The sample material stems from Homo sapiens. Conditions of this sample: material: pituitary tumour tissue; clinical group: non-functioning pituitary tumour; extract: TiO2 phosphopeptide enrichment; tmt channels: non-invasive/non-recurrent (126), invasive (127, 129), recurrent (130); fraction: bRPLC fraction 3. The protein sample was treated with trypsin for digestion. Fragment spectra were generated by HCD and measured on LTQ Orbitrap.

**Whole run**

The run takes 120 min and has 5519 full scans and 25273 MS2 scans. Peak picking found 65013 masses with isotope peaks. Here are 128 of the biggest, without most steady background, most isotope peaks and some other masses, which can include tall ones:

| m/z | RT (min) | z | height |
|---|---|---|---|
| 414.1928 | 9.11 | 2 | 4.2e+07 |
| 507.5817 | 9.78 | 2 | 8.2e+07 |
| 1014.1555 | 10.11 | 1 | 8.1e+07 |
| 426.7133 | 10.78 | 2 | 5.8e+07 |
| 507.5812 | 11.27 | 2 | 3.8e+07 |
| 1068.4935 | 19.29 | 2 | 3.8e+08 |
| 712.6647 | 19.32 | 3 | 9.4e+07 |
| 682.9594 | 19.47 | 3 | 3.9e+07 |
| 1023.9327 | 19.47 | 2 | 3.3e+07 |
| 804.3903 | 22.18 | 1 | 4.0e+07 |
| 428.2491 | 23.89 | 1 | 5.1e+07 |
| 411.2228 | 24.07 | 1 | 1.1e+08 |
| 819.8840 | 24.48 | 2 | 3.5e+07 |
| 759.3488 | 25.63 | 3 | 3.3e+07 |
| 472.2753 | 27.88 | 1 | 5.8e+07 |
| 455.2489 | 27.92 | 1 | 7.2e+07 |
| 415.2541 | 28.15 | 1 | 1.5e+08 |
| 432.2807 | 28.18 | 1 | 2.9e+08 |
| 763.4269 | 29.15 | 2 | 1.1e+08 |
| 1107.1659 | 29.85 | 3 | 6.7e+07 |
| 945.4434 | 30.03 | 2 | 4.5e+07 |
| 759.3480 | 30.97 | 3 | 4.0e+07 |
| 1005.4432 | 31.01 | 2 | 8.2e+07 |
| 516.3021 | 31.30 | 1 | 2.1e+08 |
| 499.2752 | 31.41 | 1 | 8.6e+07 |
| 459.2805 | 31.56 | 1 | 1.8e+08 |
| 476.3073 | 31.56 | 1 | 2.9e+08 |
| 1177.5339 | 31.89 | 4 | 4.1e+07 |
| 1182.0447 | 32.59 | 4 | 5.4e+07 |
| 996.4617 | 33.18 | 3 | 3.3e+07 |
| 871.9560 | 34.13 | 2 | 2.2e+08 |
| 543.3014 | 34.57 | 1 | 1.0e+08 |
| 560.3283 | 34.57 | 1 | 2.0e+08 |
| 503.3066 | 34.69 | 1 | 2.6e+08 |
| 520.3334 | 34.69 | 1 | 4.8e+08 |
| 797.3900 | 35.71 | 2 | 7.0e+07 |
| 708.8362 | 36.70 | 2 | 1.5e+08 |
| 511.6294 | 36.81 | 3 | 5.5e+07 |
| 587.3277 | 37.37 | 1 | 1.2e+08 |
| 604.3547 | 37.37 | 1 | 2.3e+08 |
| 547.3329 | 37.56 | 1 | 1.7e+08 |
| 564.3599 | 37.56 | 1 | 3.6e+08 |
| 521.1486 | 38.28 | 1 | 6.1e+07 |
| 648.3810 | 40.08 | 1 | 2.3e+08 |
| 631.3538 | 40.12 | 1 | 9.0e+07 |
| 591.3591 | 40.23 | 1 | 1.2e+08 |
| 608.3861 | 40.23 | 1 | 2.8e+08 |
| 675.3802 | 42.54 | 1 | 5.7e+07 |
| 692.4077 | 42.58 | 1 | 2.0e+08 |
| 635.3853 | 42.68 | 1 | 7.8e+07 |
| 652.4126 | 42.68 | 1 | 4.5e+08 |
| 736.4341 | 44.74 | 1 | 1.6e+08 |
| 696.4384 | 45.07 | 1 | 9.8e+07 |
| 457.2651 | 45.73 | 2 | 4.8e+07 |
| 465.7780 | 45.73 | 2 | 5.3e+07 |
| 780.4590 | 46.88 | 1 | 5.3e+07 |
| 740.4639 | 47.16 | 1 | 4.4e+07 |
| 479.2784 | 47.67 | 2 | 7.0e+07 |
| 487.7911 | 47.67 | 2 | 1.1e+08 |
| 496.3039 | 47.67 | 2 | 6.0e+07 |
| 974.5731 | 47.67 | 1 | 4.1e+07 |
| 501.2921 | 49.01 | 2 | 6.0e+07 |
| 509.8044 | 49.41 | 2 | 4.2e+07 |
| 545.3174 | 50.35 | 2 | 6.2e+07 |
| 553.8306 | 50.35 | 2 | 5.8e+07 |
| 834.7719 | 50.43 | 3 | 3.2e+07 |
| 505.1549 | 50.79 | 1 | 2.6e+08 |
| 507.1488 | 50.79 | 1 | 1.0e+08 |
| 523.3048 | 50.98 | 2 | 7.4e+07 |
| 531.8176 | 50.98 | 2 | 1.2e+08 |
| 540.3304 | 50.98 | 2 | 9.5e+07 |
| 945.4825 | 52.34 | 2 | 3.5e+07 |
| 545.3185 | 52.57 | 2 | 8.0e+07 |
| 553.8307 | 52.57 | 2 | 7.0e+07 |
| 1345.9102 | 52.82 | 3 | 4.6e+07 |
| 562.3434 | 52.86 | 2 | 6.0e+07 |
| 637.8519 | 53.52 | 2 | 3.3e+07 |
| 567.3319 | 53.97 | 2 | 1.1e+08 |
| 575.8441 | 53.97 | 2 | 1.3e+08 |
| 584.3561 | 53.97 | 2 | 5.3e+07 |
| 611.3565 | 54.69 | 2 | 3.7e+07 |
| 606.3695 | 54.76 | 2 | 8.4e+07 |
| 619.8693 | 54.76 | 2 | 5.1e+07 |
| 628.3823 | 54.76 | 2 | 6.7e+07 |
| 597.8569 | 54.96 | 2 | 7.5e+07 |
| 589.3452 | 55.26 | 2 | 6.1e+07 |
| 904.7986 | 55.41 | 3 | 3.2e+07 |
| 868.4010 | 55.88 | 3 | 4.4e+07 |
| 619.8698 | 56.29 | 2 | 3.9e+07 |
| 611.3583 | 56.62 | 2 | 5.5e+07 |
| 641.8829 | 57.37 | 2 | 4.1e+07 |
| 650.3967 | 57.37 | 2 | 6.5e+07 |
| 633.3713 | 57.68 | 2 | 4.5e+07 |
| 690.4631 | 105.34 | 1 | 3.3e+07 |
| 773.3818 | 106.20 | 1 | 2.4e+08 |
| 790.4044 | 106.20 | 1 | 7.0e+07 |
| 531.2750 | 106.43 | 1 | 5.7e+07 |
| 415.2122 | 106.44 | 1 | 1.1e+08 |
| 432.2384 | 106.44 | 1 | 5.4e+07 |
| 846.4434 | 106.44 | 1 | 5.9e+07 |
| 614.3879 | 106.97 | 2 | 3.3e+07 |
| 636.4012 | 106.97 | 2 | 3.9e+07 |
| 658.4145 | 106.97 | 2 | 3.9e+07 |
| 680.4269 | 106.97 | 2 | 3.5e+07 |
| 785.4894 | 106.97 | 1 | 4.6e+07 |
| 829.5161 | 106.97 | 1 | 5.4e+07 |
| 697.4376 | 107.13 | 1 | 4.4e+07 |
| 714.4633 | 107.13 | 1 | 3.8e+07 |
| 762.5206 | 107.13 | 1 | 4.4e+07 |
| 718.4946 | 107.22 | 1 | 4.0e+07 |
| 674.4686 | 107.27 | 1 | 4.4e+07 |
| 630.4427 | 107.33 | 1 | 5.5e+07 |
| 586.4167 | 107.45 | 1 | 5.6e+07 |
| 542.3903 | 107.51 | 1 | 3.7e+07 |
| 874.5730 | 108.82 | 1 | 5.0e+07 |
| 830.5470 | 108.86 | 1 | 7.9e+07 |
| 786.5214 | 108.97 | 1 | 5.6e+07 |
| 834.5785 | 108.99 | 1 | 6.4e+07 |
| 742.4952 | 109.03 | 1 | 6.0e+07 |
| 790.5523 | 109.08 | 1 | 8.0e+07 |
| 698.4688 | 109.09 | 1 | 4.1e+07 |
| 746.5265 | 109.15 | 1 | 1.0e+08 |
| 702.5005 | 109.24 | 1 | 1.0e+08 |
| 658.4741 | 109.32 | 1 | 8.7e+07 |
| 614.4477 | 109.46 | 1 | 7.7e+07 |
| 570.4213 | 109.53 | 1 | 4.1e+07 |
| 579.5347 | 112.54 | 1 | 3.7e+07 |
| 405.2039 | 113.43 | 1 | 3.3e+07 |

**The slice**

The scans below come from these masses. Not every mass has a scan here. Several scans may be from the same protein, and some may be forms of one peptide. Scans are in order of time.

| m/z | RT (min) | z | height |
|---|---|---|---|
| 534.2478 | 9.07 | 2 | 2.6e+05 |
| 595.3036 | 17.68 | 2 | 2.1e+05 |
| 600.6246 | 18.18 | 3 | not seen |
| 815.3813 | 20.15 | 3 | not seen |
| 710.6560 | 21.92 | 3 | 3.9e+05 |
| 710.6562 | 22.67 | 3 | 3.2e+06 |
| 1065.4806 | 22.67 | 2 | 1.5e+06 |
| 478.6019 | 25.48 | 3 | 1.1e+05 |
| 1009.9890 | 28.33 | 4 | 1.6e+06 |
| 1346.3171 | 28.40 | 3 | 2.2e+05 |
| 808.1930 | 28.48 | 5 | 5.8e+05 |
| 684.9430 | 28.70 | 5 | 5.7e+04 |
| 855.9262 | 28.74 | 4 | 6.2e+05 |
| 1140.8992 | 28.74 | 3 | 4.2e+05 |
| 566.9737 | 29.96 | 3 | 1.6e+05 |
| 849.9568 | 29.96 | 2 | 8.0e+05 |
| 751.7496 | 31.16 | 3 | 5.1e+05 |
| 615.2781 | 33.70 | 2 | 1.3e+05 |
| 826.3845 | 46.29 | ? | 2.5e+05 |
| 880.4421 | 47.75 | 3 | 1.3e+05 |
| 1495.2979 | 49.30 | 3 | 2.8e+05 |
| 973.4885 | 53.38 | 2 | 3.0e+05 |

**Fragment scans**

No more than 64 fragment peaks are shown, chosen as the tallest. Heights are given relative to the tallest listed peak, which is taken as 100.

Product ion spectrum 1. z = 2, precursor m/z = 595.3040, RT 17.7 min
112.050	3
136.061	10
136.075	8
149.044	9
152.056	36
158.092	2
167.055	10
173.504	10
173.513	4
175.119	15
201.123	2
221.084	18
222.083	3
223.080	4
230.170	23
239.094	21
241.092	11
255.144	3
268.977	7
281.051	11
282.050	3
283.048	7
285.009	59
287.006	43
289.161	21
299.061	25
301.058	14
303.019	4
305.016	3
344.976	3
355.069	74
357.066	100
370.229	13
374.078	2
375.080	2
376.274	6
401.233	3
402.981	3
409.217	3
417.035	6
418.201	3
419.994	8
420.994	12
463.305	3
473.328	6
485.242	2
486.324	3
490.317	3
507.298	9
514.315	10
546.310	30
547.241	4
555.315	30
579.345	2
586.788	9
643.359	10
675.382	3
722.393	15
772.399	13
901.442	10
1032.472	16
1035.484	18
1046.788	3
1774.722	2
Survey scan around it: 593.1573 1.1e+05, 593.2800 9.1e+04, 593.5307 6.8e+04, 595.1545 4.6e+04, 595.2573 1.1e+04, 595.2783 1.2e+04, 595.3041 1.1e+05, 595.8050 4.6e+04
Hits: {"(+229.16)-GNLEEENR": 0.90}
Source protein: Girdin (CCDC88A, Q3V6T2)
Identified fragments: y1 (175.119); y2 (289.161); y3 (418.201); y4 (547.241); b2 (401.233); b3 (514.315); b4 (643.359); b5 (772.399); b6 (901.442); y1-NH3 (158.092); a3 (486.324); precursor-NH3++ (586.788); whole tag (230.170)

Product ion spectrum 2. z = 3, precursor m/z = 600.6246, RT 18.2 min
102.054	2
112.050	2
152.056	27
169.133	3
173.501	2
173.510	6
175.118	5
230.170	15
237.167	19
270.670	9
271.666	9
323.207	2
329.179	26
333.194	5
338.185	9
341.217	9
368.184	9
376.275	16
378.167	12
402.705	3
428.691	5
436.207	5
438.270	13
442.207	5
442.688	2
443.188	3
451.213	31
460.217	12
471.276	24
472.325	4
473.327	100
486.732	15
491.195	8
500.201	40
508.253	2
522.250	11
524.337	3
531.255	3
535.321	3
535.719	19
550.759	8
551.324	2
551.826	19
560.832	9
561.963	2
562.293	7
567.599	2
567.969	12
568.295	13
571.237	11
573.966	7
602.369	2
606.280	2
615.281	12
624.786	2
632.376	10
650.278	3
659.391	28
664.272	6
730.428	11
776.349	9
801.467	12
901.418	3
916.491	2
Hits: {"(+229.16)-RS(+79.97)SDEDAAGEPK(+229.16)": 0.70, "(+229.16)-RSS(+79.97)DEDAAGEPK(+229.16)": 0.25}
The site of the modification is ambiguous.
Source protein: DNA-directed RNA polymerase III subunit RPC3 (POLR3C, Q9BUI4)
Identified fragments, taking the likeliest candidate: y1 (376.275); y2 (473.327); y2++ (237.167); y3 (602.369); y4 (659.391); y5 (730.428); y6 (801.467); y7 (916.491); b4++ (378.167); b5++ (442.688); b6++ (500.201); b7++ (535.719); b8++ (571.237); b10++ (664.272); b3-H3PO4++ (271.666); b4-H3PO4++ (329.179); b6-H3PO4 (901.418); b6-H3PO4++ (451.213); b6-H2O++ (491.195); b7-H3PO4++ (486.732); b8-H3PO4++ (522.250); b9-H3PO4++ (550.759); b10-H3PO4++ (615.281); precursor-H3PO4+++ (567.969); Imm-E (102.054); whole tag (230.170)

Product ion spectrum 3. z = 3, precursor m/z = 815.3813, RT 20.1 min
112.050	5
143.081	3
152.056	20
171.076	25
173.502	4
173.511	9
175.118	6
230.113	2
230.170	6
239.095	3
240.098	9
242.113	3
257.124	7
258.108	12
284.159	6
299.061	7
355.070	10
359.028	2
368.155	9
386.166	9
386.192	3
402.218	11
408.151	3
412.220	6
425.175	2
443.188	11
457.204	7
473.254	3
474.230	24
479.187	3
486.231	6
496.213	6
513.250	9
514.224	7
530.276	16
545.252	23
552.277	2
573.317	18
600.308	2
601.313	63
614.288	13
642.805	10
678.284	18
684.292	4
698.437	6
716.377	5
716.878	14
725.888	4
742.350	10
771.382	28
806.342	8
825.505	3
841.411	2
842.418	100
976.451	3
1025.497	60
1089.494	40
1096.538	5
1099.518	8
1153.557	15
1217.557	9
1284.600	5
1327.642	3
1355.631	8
Hits: {"(+229.16)-GDAGAP(+15.99)GAP(+15.99)GSQGAP(+15.99)GLQGM(+15.99)P(+15.99)GER": 0.75}
Source protein: Collagen alpha-1(I) chain (COL1A1, P02452), if the peptide is right
Identified fragments: y1 (175.118); y4 (474.230); y6 (678.284); y7 (806.342); y9 (976.451); y10 (1089.494); y10++ (545.252); y12 (1217.557); b2 (402.218); b3 (473.254); b4 (530.276); b5 (601.313); b7 (771.382); b8 (842.418); b11 (1099.518); b13 (1284.600); b14 (1355.631); y4-NH3 (457.204); y6-CH4SO (614.288); y7-CH4SO (742.350); y10-CH4SO (1025.497); y10-CH4SO++ (513.250); y11-CH4SO (1096.538); y12-CH4SO (1153.557); a5 (573.317); a14 (1327.642); int. P(+15.99)G-CO (143.081); int. P(+15.99)G (171.076); int. P(+15.99)GS-H2O (240.098); int. GAP(+15.99) (242.113); int. QGA (257.124); int. P(+15.99)GS (258.108); int. P(+15.99)GL (284.159); int. P(+15.99)GSQ (386.166); int. P(+15.99)GLQ (412.220); int. P(+15.99)GSQG (443.188); int. P(+15.99)GSQGA (514.224); whole tag (230.170)

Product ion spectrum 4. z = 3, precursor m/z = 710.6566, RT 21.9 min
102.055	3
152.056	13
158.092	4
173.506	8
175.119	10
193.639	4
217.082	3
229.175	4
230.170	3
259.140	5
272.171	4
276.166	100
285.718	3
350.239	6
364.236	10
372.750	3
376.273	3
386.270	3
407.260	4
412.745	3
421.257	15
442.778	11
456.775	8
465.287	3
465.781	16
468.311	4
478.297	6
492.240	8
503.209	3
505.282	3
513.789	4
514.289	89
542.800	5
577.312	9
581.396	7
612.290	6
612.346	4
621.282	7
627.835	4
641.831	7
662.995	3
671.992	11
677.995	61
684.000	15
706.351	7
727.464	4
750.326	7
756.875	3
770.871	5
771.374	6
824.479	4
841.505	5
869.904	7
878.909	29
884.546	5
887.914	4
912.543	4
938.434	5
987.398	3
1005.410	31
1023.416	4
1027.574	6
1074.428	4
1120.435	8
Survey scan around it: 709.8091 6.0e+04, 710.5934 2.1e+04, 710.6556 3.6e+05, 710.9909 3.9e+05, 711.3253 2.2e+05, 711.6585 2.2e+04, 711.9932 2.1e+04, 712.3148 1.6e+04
Hits: {"(+229.16)-RVIENADGS(+79.97)EEETDTR": 0.99}
Source protein: Myosin-11 (MYH11, P35749)
Identified fragments: y1 (175.119); y2 (276.166); y4 (492.240); y5 (621.282); y6 (750.326); b1 (386.270); b1++ (193.639); b4 (727.464); b4++ (364.236); b5 (841.505); b5++ (421.257); b6 (912.543); b6++ (456.775); b7 (1027.574); b7++ (514.289); b8++ (542.800); y1-NH3 (158.092); y2-NH3 (259.140); y9-H3PO4 (1005.410); y9-H3PO4++ (503.209); y10-H3PO4 (1120.435); b2-NH3 (468.311); b3-NH3 (581.396); b5-NH3 (824.479); b5-NH3++ (412.745); b7-H2O++ (505.282); b9-H3PO4++ (577.312); b10-H3PO4++ (641.831); b11-H3PO4++ (706.351); b12-H3PO4++ (770.871); b14-H3PO4++ (878.909); a6 (884.546); precursor-H3PO4+++ (677.995); int. TD (217.082); Imm-E (102.055); whole tag (230.170); b12-H3PO4++ iso1 (771.374)

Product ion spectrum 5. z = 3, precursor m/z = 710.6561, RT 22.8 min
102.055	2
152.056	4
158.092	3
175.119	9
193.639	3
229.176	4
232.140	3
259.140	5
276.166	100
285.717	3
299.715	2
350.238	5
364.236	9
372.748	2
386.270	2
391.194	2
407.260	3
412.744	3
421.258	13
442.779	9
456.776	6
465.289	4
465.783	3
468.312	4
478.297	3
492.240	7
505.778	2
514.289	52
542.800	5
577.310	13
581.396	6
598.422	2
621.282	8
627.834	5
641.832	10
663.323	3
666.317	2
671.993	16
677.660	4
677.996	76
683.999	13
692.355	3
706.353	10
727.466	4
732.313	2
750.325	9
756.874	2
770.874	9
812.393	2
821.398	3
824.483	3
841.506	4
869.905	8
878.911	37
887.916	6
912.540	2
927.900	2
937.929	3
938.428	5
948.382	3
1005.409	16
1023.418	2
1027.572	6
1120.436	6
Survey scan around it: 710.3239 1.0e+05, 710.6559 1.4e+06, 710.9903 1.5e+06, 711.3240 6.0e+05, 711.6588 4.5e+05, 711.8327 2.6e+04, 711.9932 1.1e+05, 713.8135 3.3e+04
The same precursor as scan 4. The peaks in common include that scan's b7, b7++, b8++, y1, y2, y4, y5 and y6.
Hits: {"(+229.16)-RVIENADGS(+79.97)EEETDTR": 0.99}
Source protein: Myosin-11 (MYH11, P35749)
Identified fragments: y1 (175.119); y2 (276.166); y3 (391.194); y4 (492.240); y5 (621.282); y6 (750.325); b1 (386.270); b1++ (193.639); b3 (598.422); b3++ (299.715); b4 (727.466); b4++ (364.236); b5 (841.506); b5++ (421.258); b6 (912.540); b6++ (456.776); b7 (1027.572); b7++ (514.289); b8++ (542.800); b14++ (927.900); y1-NH3 (158.092); y2-NH3 (259.140); y6-H2O (732.313); y8-H3PO4 (948.382); y9-H3PO4 (1005.409); y10-H3PO4 (1120.436); b2-NH3 (468.312); b3-NH3 (581.396); b5-NH3 (824.483); b5-NH3++ (412.744); b7-NH3++ (505.778); b9-H3PO4++ (577.310); b10-H3PO4++ (641.832); b11-H3PO4++ (706.353); b12-H3PO4++ (770.874); b13-H3PO4++ (821.398); b14-H3PO4++ (878.911); precursor-H3PO4+++ (677.996); Imm-E (102.055)

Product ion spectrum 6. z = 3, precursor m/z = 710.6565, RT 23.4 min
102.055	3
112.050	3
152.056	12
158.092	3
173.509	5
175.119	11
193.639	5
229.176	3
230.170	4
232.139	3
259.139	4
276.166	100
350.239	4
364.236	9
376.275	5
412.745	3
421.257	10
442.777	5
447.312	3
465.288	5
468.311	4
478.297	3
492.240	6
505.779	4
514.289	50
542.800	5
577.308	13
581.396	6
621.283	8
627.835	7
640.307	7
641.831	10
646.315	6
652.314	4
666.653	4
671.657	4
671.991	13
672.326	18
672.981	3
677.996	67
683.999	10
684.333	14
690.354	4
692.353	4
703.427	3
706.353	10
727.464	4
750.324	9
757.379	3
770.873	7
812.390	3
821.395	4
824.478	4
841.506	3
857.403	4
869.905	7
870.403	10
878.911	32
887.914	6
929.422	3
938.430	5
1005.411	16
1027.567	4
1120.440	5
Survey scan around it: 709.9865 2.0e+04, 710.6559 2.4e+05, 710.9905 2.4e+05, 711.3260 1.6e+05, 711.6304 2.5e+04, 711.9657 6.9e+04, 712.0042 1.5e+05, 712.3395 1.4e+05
The same precursor as scan 4. Recurring here: that scan's b7, b7++, b8++, y1, y2, y4, y5 and y6.
Hits: {"(+229.16)-RVIENADGS(+79.97)EEETDTR": 0.99}
Source protein: Myosin-11 (MYH11, P35749)
Identified fragments: y1 (175.119); y2 (276.166); y4 (492.240); y5 (621.283); y6 (750.324); b1++ (193.639); b4 (727.464); b4++ (364.236); b5 (841.506); b5++ (421.257); b7 (1027.567); b7++ (514.289); b8++ (542.800); y1-NH3 (158.092); y2-NH3 (259.139); y9-H3PO4 (1005.411); y10-H3PO4 (1120.440); b2-NH3 (468.311); b3-NH3 (581.396); b5-NH3 (824.478); b5-NH3++ (412.745); b7-NH3++ (505.779); b9-H3PO4++ (577.308); b10-H3PO4++ (641.831); b11-H3PO4++ (706.353); b12-H3PO4++ (770.873); b13-H3PO4++ (821.395); b14-H3PO4++ (878.911); precursor-H3PO4+++ (677.996); Imm-E (102.055); whole tag (230.170)

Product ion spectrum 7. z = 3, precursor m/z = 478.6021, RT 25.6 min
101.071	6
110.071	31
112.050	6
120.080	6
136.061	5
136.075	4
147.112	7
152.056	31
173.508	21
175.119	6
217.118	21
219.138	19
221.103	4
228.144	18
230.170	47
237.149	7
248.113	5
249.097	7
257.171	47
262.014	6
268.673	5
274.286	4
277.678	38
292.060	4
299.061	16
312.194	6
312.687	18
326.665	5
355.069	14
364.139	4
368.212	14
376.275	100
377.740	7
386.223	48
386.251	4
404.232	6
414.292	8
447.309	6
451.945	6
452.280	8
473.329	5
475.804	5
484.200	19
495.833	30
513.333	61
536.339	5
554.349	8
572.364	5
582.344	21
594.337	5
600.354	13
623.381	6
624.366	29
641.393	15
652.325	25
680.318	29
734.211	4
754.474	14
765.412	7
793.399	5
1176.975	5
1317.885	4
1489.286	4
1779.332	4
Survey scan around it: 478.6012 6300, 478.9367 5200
Hits: {"(+229.16)-SS(+79.97)PVLQHK(+229.16)": 0.80, "(+229.16)-S(+79.97)SPVLQHK(+229.16)": 0.20}
The site of the modification is ambiguous.
Source protein: Girdin (CCDC88A, Q3V6T2)
Identified fragments, taking the likeliest candidate: y1 (376.275); y2 (513.333); y2++ (257.171); y3 (641.393); y4 (754.474); y4++ (377.740); y6++ (475.804); b2 (484.200); b4 (680.318); b5 (793.399); y3-H2O (623.381); y3-NH3 (624.366); y3-NH3++ (312.687); b2-H3PO4 (386.223); b4-H3PO4 (582.344); a4 (652.325); a5 (765.412); Imm-Q (101.071); Imm-H (110.071); whole tag (230.170)

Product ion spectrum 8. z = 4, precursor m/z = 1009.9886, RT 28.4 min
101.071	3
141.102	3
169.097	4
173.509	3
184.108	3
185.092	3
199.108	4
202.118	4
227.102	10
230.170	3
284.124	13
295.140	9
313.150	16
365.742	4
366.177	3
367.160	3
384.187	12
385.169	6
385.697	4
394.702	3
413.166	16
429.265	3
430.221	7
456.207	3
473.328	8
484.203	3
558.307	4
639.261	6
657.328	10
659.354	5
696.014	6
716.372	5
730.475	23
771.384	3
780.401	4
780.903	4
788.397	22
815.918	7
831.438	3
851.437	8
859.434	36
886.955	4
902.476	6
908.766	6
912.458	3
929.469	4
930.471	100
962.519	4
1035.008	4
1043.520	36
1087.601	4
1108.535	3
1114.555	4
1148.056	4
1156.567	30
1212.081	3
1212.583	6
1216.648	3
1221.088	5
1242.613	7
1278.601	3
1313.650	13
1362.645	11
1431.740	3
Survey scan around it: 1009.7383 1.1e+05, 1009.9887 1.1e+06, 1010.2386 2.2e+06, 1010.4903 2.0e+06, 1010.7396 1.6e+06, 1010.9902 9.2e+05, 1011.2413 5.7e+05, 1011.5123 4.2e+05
Hits: {"(+229.16)-AQETEAAPSQAPADEPEPESAAAQSQENQDTRPK(+229.16)": 0.99}
Source protein: Melanoma-associated antigen D2 (MAGED2, Q9UNF1)
Identified fragments: y2 (473.328); y4 (730.475); y4++ (365.742); y7 (1087.601); y8 (1216.648); y10 (1431.740); y10++ (716.372); y11++ (780.401); y12++ (815.918); y13++ (851.437); y14++ (886.955); y17++ (1043.520); y17+++ (696.014); y19++ (1156.567); y19+++ (771.384); y20++ (1221.088); y21++ (1278.601); y23++ (1362.645); y23+++ (908.766); b2 (429.265); b3 (558.307); b4 (659.354); b5 (788.397); b6 (859.434); b7 (930.471); b9 (1114.555); b10 (1242.613); b11 (1313.650); y17-NH3++ (1035.008); y19-NH3++ (1148.056); y20-H2O++ (1212.081); y20-NH3++ (1212.583); b7-H2O (912.458); a6 (831.438); a7 (902.476); int. AP-CO (141.102); int. AP (169.097); int. PS (185.092); int. EP-CO (199.108); int. EP (227.102); int. PAD (284.124); int. PSQ-H2O (295.140); int. PSQ (313.150); int. APSQ (384.187); int. PESA (385.169); int. PADE (413.166); int. PESAA (456.207); int. PADEPE (639.261); Imm-Q (101.071); whole tag (230.170); y11++ iso1 (780.903)

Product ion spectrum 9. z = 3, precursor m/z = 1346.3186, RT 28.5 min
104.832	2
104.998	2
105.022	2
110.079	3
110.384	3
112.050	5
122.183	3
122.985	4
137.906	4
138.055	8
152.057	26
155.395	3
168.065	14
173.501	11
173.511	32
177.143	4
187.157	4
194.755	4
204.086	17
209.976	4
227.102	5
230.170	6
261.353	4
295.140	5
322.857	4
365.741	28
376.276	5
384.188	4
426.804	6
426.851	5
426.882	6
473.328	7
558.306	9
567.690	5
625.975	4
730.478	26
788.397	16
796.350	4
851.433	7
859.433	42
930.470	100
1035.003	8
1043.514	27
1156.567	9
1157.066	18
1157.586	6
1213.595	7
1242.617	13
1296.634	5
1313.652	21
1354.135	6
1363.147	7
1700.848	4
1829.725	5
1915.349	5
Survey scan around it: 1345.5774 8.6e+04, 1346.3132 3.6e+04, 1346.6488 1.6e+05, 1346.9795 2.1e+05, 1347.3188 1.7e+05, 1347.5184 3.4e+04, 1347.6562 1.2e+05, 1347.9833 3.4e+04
Same neutral mass as scan 8, in a different charge state and at about the same time. The peaks in common include scan 8's b10, b11, y2, y4, y4++, y13++, y17++ and y19++.
Hits: {"(+229.16)-AQETEAAPSQAPADEPEPESAAAQSQENQDTRPK(+229.16)": 0.90}
Source protein: Melanoma-associated antigen D2 (MAGED2, Q9UNF1)
Identified fragments: y1 (376.276); y2 (473.328); y4 (730.478); y4++ (365.741); y13++ (851.433); y17++ (1043.514); y19++ (1156.567); b3 (558.306); b5 (788.397); b6 (859.433); b7 (930.470); b10 (1242.617); b11 (1313.652); y17-NH3++ (1035.003); y23-NH3++ (1354.135); b11-NH3 (1296.634); int. EP (227.102); int. APSQ (384.188); whole tag (230.170); y19++ iso1 (1157.066)

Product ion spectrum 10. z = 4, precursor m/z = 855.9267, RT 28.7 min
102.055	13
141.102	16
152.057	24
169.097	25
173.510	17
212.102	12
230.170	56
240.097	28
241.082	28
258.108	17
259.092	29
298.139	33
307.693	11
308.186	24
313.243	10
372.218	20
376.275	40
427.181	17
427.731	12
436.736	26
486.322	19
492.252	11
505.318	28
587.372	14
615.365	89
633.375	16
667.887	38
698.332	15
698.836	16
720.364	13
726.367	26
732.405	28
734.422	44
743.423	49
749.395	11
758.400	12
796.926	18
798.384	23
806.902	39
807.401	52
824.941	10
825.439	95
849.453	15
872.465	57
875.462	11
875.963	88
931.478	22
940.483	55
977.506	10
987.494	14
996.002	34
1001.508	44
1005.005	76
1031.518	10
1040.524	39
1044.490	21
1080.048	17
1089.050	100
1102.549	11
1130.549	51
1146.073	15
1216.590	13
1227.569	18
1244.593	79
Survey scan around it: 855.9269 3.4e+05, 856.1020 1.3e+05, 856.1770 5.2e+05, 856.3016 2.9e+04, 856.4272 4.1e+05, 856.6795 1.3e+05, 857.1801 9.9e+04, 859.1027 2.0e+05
Hits: {"(+42.01)-SQK(+229.16)QEEENPAEETGEEK(+229.16)QDTQEK(+229.16)": 0.99}
Source protein: Alpha-endosulfine (ENSA, O43768)
Identified fragments: y1 (376.275); y2 (505.318); y3 (633.375); y4 (734.422); y5 (849.453); y6 (977.506); y7++ (667.887); y8++ (732.405); y9++ (796.926); y10++ (825.439); y11++ (875.963); y12++ (940.483); y13++ (1005.005); y14++ (1040.524); y15++ (1089.050); y15+++ (726.367); y16++ (1146.073); y17+++ (807.401); b2 (258.108); b3 (615.365); b3++ (308.186); b4 (743.423); b4++ (372.218); b5 (872.465); b5++ (436.736); b6 (1001.508); b7 (1130.549); b8 (1244.593); y12-H2O++ (931.478); y13-H2O++ (996.002); y14-H2O++ (1031.518); y15-H2O++ (1080.048); b2-H2O (240.097); b2-NH3 (241.082); b5-H2O++ (427.731); b6-H2O++ (492.252); b8-NH3 (1227.569); b10-NH3++ (698.332); a1 (102.055); a3 (587.372); a7 (1102.549); a8 (1216.590); int. PA-CO (141.102); int. PA (169.097); int. NP (212.102); int. EE (259.092); int. PAE (298.139); int. PAEE (427.181); int. QK(+229.16) (486.322); whole tag (230.170); b10-NH3++ iso1 (698.836)

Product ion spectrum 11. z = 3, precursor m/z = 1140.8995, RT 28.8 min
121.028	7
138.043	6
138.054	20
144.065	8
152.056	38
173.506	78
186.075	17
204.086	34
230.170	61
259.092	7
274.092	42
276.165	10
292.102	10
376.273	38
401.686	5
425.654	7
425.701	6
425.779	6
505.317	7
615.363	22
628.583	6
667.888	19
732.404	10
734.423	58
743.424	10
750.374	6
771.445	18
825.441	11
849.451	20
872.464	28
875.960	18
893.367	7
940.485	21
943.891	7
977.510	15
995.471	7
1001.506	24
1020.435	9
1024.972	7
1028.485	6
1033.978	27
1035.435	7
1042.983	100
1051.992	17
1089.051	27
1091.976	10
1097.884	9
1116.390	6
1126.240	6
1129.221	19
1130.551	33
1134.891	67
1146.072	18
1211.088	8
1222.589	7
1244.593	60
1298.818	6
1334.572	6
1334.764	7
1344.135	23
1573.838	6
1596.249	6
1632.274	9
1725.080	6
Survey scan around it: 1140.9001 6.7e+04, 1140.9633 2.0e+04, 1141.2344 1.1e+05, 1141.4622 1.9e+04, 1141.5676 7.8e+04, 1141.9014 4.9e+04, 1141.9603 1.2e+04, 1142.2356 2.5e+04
The same neutral mass as scan 10, in a different charge state and at about the same time. The peaks in common include that scan's y6, y7++, y8++, y10++, y11++, y12++, y15++ and y16++.
Hits: {"(+42.01)-SQK(+229.16)QEEENPAEETGEEK(+229.16)QDTQEK(+229.16)": 0.99}
Source protein: Alpha-endosulfine (ENSA, O43768)
Identified fragments: y1 (376.273); y2 (505.317); y4 (734.423); y5 (849.451); y6 (977.510); y7 (1334.764); y7++ (667.888); y8++ (732.404); y10++ (825.441); y11++ (875.960); y12++ (940.485); y15++ (1089.051); y16++ (1146.072); y22+++ (1097.884); b3 (615.363); b4 (743.424); b5 (872.464); b6 (1001.506); b7 (1130.551); b8 (1244.593); b17++ (1222.589); b19++ (1344.135); precursor-H2O+++ (1134.891); int. EE (259.092); whole tag (230.170)

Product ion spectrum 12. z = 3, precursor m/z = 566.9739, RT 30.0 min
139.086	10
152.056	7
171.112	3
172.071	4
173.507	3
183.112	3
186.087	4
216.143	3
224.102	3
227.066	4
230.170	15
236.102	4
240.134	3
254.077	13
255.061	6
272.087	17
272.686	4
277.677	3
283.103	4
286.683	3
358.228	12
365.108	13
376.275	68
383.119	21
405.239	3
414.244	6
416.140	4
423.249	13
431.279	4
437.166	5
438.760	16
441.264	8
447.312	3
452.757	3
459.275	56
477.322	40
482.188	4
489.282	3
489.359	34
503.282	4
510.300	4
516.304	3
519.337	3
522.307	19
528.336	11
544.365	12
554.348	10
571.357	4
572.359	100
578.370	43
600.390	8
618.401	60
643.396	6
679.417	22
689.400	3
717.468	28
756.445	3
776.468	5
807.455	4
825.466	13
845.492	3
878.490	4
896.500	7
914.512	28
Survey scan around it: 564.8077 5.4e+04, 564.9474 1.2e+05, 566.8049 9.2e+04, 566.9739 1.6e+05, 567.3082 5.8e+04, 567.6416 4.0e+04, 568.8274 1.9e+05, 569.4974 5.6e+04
Hits: {"(+229.16)-QTLPSS(+79.97)PTTTK(+229.16)": 0.98}
Source protein: RNA-binding protein Nova-1 (NOVA1, P51513)
Identified fragments: y1 (376.275); y2 (477.322); y3 (578.370); y4 (679.417); y5 (776.468); b1 (358.228); b2 (459.275); b3 (572.359); b5 (756.445); y6-H3PO4 (845.492); y6-H3PO4++ (423.249); b2-H2O (441.264); b3-H2O (554.348); b6-H3PO4 (825.466); a2 (431.279); a3 (544.365); whole tag (230.170)

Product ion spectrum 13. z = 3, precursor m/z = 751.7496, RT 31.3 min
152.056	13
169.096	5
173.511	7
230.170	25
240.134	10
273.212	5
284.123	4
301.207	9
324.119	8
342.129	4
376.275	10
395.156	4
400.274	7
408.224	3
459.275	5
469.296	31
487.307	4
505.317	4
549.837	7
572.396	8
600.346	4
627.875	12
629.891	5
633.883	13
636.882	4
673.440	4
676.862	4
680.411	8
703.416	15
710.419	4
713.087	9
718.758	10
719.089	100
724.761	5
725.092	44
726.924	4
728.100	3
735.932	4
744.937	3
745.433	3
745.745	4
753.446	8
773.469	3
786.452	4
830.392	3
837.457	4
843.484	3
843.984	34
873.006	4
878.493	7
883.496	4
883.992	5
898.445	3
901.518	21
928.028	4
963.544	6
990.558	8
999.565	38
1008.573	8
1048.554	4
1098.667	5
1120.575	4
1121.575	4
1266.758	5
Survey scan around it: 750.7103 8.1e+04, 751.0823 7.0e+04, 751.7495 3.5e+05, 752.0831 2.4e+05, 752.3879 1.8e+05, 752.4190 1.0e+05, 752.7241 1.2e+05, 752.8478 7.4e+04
Hits: {"(+229.16)-AVS(+79.97)PTETK(+229.16)PTPTEK(+229.16)": 0.99}
Source protein: Titin (TTN, Q8WZ42)
Identified fragments: y1 (376.275); y2 (505.317); y4 (703.416); y6 (901.518); y7++ (629.891); y8++ (680.411); y9++ (744.937); y11++ (843.984); b1 (301.207); b2 (400.274); b8++ (676.862); y2-H2O (487.307); y5-H2O (786.452); y9-H2O++ (735.932); y12-H3PO4++ (878.493); y13-H3PO4++ (928.028); b3-H3PO4 (469.296); b8-H3PO4++ (627.875); b10-H3PO4++ (726.924); a1 (273.212); precursor-H3PO4+++ (719.089); precursor-H2O+++ (745.745); whole tag (230.170); y9++ iso1 (745.433)

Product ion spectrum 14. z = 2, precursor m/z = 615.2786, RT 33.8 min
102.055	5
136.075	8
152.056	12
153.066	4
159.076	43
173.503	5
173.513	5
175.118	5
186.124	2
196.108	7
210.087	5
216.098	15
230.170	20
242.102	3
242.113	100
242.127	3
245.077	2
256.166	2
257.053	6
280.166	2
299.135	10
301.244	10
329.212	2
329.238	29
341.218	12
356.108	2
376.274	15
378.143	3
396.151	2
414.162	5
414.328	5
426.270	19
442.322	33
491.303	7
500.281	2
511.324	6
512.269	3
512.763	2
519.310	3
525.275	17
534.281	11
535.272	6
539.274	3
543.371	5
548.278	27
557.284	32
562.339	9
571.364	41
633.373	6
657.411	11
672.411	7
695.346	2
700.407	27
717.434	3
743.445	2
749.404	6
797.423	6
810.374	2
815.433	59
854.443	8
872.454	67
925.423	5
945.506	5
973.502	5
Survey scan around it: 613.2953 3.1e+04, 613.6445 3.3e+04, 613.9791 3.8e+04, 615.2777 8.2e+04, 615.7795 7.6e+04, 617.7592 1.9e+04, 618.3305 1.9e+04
Hits: {"(+229.16)-VIEEDGTS(+79.97)A": 0.99}
Source protein: Frizzled-3 (FZD3, Q9NPG1)
Identified fragments: y2 (257.053); b1 (329.238); b2 (442.322); b3 (571.364); b4 (700.407); b5 (815.433); b6 (872.454); b7 (973.502); y2-H3PO4 (159.076); b5-H2O (797.423); b6-H2O (854.443); a1 (301.244); a2 (414.328); a3 (543.371); a4 (672.411); a7 (945.506); int. ED (245.077); Imm-E (102.055); whole tag (230.170)

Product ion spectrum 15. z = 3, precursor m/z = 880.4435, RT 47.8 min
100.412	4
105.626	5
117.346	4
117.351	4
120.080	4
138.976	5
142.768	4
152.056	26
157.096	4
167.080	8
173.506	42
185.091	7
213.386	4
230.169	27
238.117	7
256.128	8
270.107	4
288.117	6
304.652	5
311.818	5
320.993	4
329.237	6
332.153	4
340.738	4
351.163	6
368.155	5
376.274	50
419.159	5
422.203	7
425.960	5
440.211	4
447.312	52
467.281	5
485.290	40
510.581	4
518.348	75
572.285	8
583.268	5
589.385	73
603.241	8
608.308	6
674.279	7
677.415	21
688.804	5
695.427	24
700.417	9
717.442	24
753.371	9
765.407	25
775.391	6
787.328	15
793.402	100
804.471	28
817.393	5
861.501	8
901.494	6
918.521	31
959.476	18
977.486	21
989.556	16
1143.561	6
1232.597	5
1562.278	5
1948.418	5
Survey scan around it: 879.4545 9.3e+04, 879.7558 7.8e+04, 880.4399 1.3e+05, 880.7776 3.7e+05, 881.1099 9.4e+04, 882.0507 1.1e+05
Hits: {"(+229.16)-VSS(+79.97)PLPSPSAMTDAANSQAAAK(+229.16)": 0.80, "(+229.16)-VS(+79.97)SPLPSPSAMTDAANSQAAAK(+229.16)": 0.20}
The site of the modification is ambiguous.
Source protein: Transcriptional repressor p66-beta (GATAD2B, Q8WXI9)
Identified fragments, taking the likeliest candidate: y1 (376.274); y2 (447.312); y3 (518.348); y4 (589.385); y5 (717.442); y6 (804.471); y7 (918.521); y8 (989.556); b1 (329.237); b3 (583.268); b5 (793.402); b7 (977.486); b10 (1232.597); y5-NH3 (700.417); y7-NH3 (901.494); b3-H3PO4 (485.290); b5-H3PO4 (695.427); b5-H2O (775.391); b7-H2O (959.476); b9-H2O (1143.561); a5 (765.407); int. PS-CO (157.096); int. PS-H2O (167.080); int. PS (185.091); int. PSA-H2O (238.117); int. PSA (256.128); int. TDA-H2O (270.107); int. TDA (288.117); int. AMTD (419.159); int. PSPSA (440.211); int. PSAMTD (603.241); whole tag (230.169)

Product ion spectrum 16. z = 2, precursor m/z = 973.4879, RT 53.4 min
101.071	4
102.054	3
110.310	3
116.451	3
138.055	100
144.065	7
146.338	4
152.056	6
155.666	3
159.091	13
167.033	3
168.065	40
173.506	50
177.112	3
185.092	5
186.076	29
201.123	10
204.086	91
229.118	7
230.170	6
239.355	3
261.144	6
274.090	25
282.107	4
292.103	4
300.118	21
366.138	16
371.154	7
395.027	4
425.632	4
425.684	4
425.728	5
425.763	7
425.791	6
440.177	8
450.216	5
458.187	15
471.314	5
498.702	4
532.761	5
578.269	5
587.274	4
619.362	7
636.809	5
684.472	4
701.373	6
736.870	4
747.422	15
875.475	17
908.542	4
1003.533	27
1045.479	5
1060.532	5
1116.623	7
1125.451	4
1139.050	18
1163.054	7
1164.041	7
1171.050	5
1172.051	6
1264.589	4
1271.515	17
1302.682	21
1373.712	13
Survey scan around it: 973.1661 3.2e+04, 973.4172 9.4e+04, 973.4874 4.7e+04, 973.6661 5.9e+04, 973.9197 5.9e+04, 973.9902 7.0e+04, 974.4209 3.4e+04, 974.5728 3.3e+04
Hits: {"(+229.16)-LEFQQQLGEAPSDASP": 0.90}
Source protein: Bublin coiled-coil protein (BBLN, Q9BUW7)
Identified fragments: b3 (619.362); b4 (747.422); b5 (875.475); b6 (1003.533); b7 (1116.623); b9 (1302.682); b10 (1373.712); y2-H2O (185.092); y4-H2O (371.154); y5-H2O (458.187); Imm-Q (101.071); Imm-E (102.054); whole tag (230.170)

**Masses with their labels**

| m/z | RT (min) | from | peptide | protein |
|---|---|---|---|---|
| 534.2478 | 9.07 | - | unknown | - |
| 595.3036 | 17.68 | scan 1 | (+229.16)-GNLEEENR | CCDC88A |
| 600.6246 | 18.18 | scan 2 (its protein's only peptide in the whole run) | (+229.16)-RS(+79.97)SDEDAAGEPK(+229.16) (site uncertain) | POLR3C (rests on one peptide) |
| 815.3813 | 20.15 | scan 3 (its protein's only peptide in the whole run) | (+229.16)-GDAGAP(+15.99)GAP(+15.99)GSQGAP(+15.99)GLQGM(+15.99)P(+15.99)GER (uncertain) | COL1A1, if the peptide is right (rests on one peptide) |
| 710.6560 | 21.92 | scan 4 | (+229.16)-RVIENADGS(+79.97)EEETDTR | MYH11 |
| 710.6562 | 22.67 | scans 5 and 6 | (+229.16)-RVIENADGS(+79.97)EEETDTR | MYH11 |
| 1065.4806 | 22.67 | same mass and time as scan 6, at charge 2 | (+229.16)-RVIENADGS(+79.97)EEETDTR | MYH11 |
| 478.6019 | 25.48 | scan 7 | (+229.16)-SS(+79.97)PVLQHK(+229.16) (site uncertain) | CCDC88A |
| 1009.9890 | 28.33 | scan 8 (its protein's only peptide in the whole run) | (+229.16)-AQETEAAPSQAPADEPEPESAAAQSQENQDTRPK(+229.16) | MAGED2 (rests on one peptide) |
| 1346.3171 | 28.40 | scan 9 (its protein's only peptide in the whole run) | (+229.16)-AQETEAAPSQAPADEPEPESAAAQSQENQDTRPK(+229.16) | MAGED2 (rests on one peptide) |
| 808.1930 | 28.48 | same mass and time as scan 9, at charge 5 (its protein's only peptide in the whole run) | (+229.16)-AQETEAAPSQAPADEPEPESAAAQSQENQDTRPK(+229.16) | MAGED2 (rests on one peptide) |
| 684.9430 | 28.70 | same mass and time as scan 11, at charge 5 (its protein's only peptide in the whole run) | (+42.01)-SQK(+229.16)QEEENPAEETGEEK(+229.16)QDTQEK(+229.16) | ENSA (rests on one peptide) |
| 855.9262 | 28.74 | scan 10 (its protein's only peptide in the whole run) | (+42.01)-SQK(+229.16)QEEENPAEETGEEK(+229.16)QDTQEK(+229.16) | ENSA (rests on one peptide) |
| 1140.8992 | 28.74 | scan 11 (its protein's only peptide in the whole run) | (+42.01)-SQK(+229.16)QEEENPAEETGEEK(+229.16)QDTQEK(+229.16) | ENSA (rests on one peptide) |
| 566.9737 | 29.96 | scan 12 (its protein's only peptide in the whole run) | (+229.16)-QTLPSS(+79.97)PTTTK(+229.16) | NOVA1 (rests on one peptide) |
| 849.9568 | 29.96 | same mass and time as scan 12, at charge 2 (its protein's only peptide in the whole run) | (+229.16)-QTLPSS(+79.97)PTTTK(+229.16) | NOVA1 (rests on one peptide) |
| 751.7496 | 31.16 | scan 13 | (+229.16)-AVS(+79.97)PTETK(+229.16)PTPTEK(+229.16) | TTN |
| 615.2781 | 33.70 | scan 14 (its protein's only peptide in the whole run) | (+229.16)-VIEEDGTS(+79.97)A | FZD3 (rests on one peptide) |
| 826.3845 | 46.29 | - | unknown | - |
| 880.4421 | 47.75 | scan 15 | (+229.16)-VSS(+79.97)PLPSPSAMTDAANSQAAAK(+229.16) (site uncertain) | GATAD2B |
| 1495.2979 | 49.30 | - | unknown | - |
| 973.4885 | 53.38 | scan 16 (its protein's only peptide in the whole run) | (+229.16)-LEFQQQLGEAPSDASP | BBLN (rests on one peptide) |

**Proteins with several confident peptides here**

- Scans 1 and 7: 2 peptides of Girdin (CCDC88A, Q3V6T2). These scans cover residues 1318-1325 and 1652-1659 of its 1871 residues.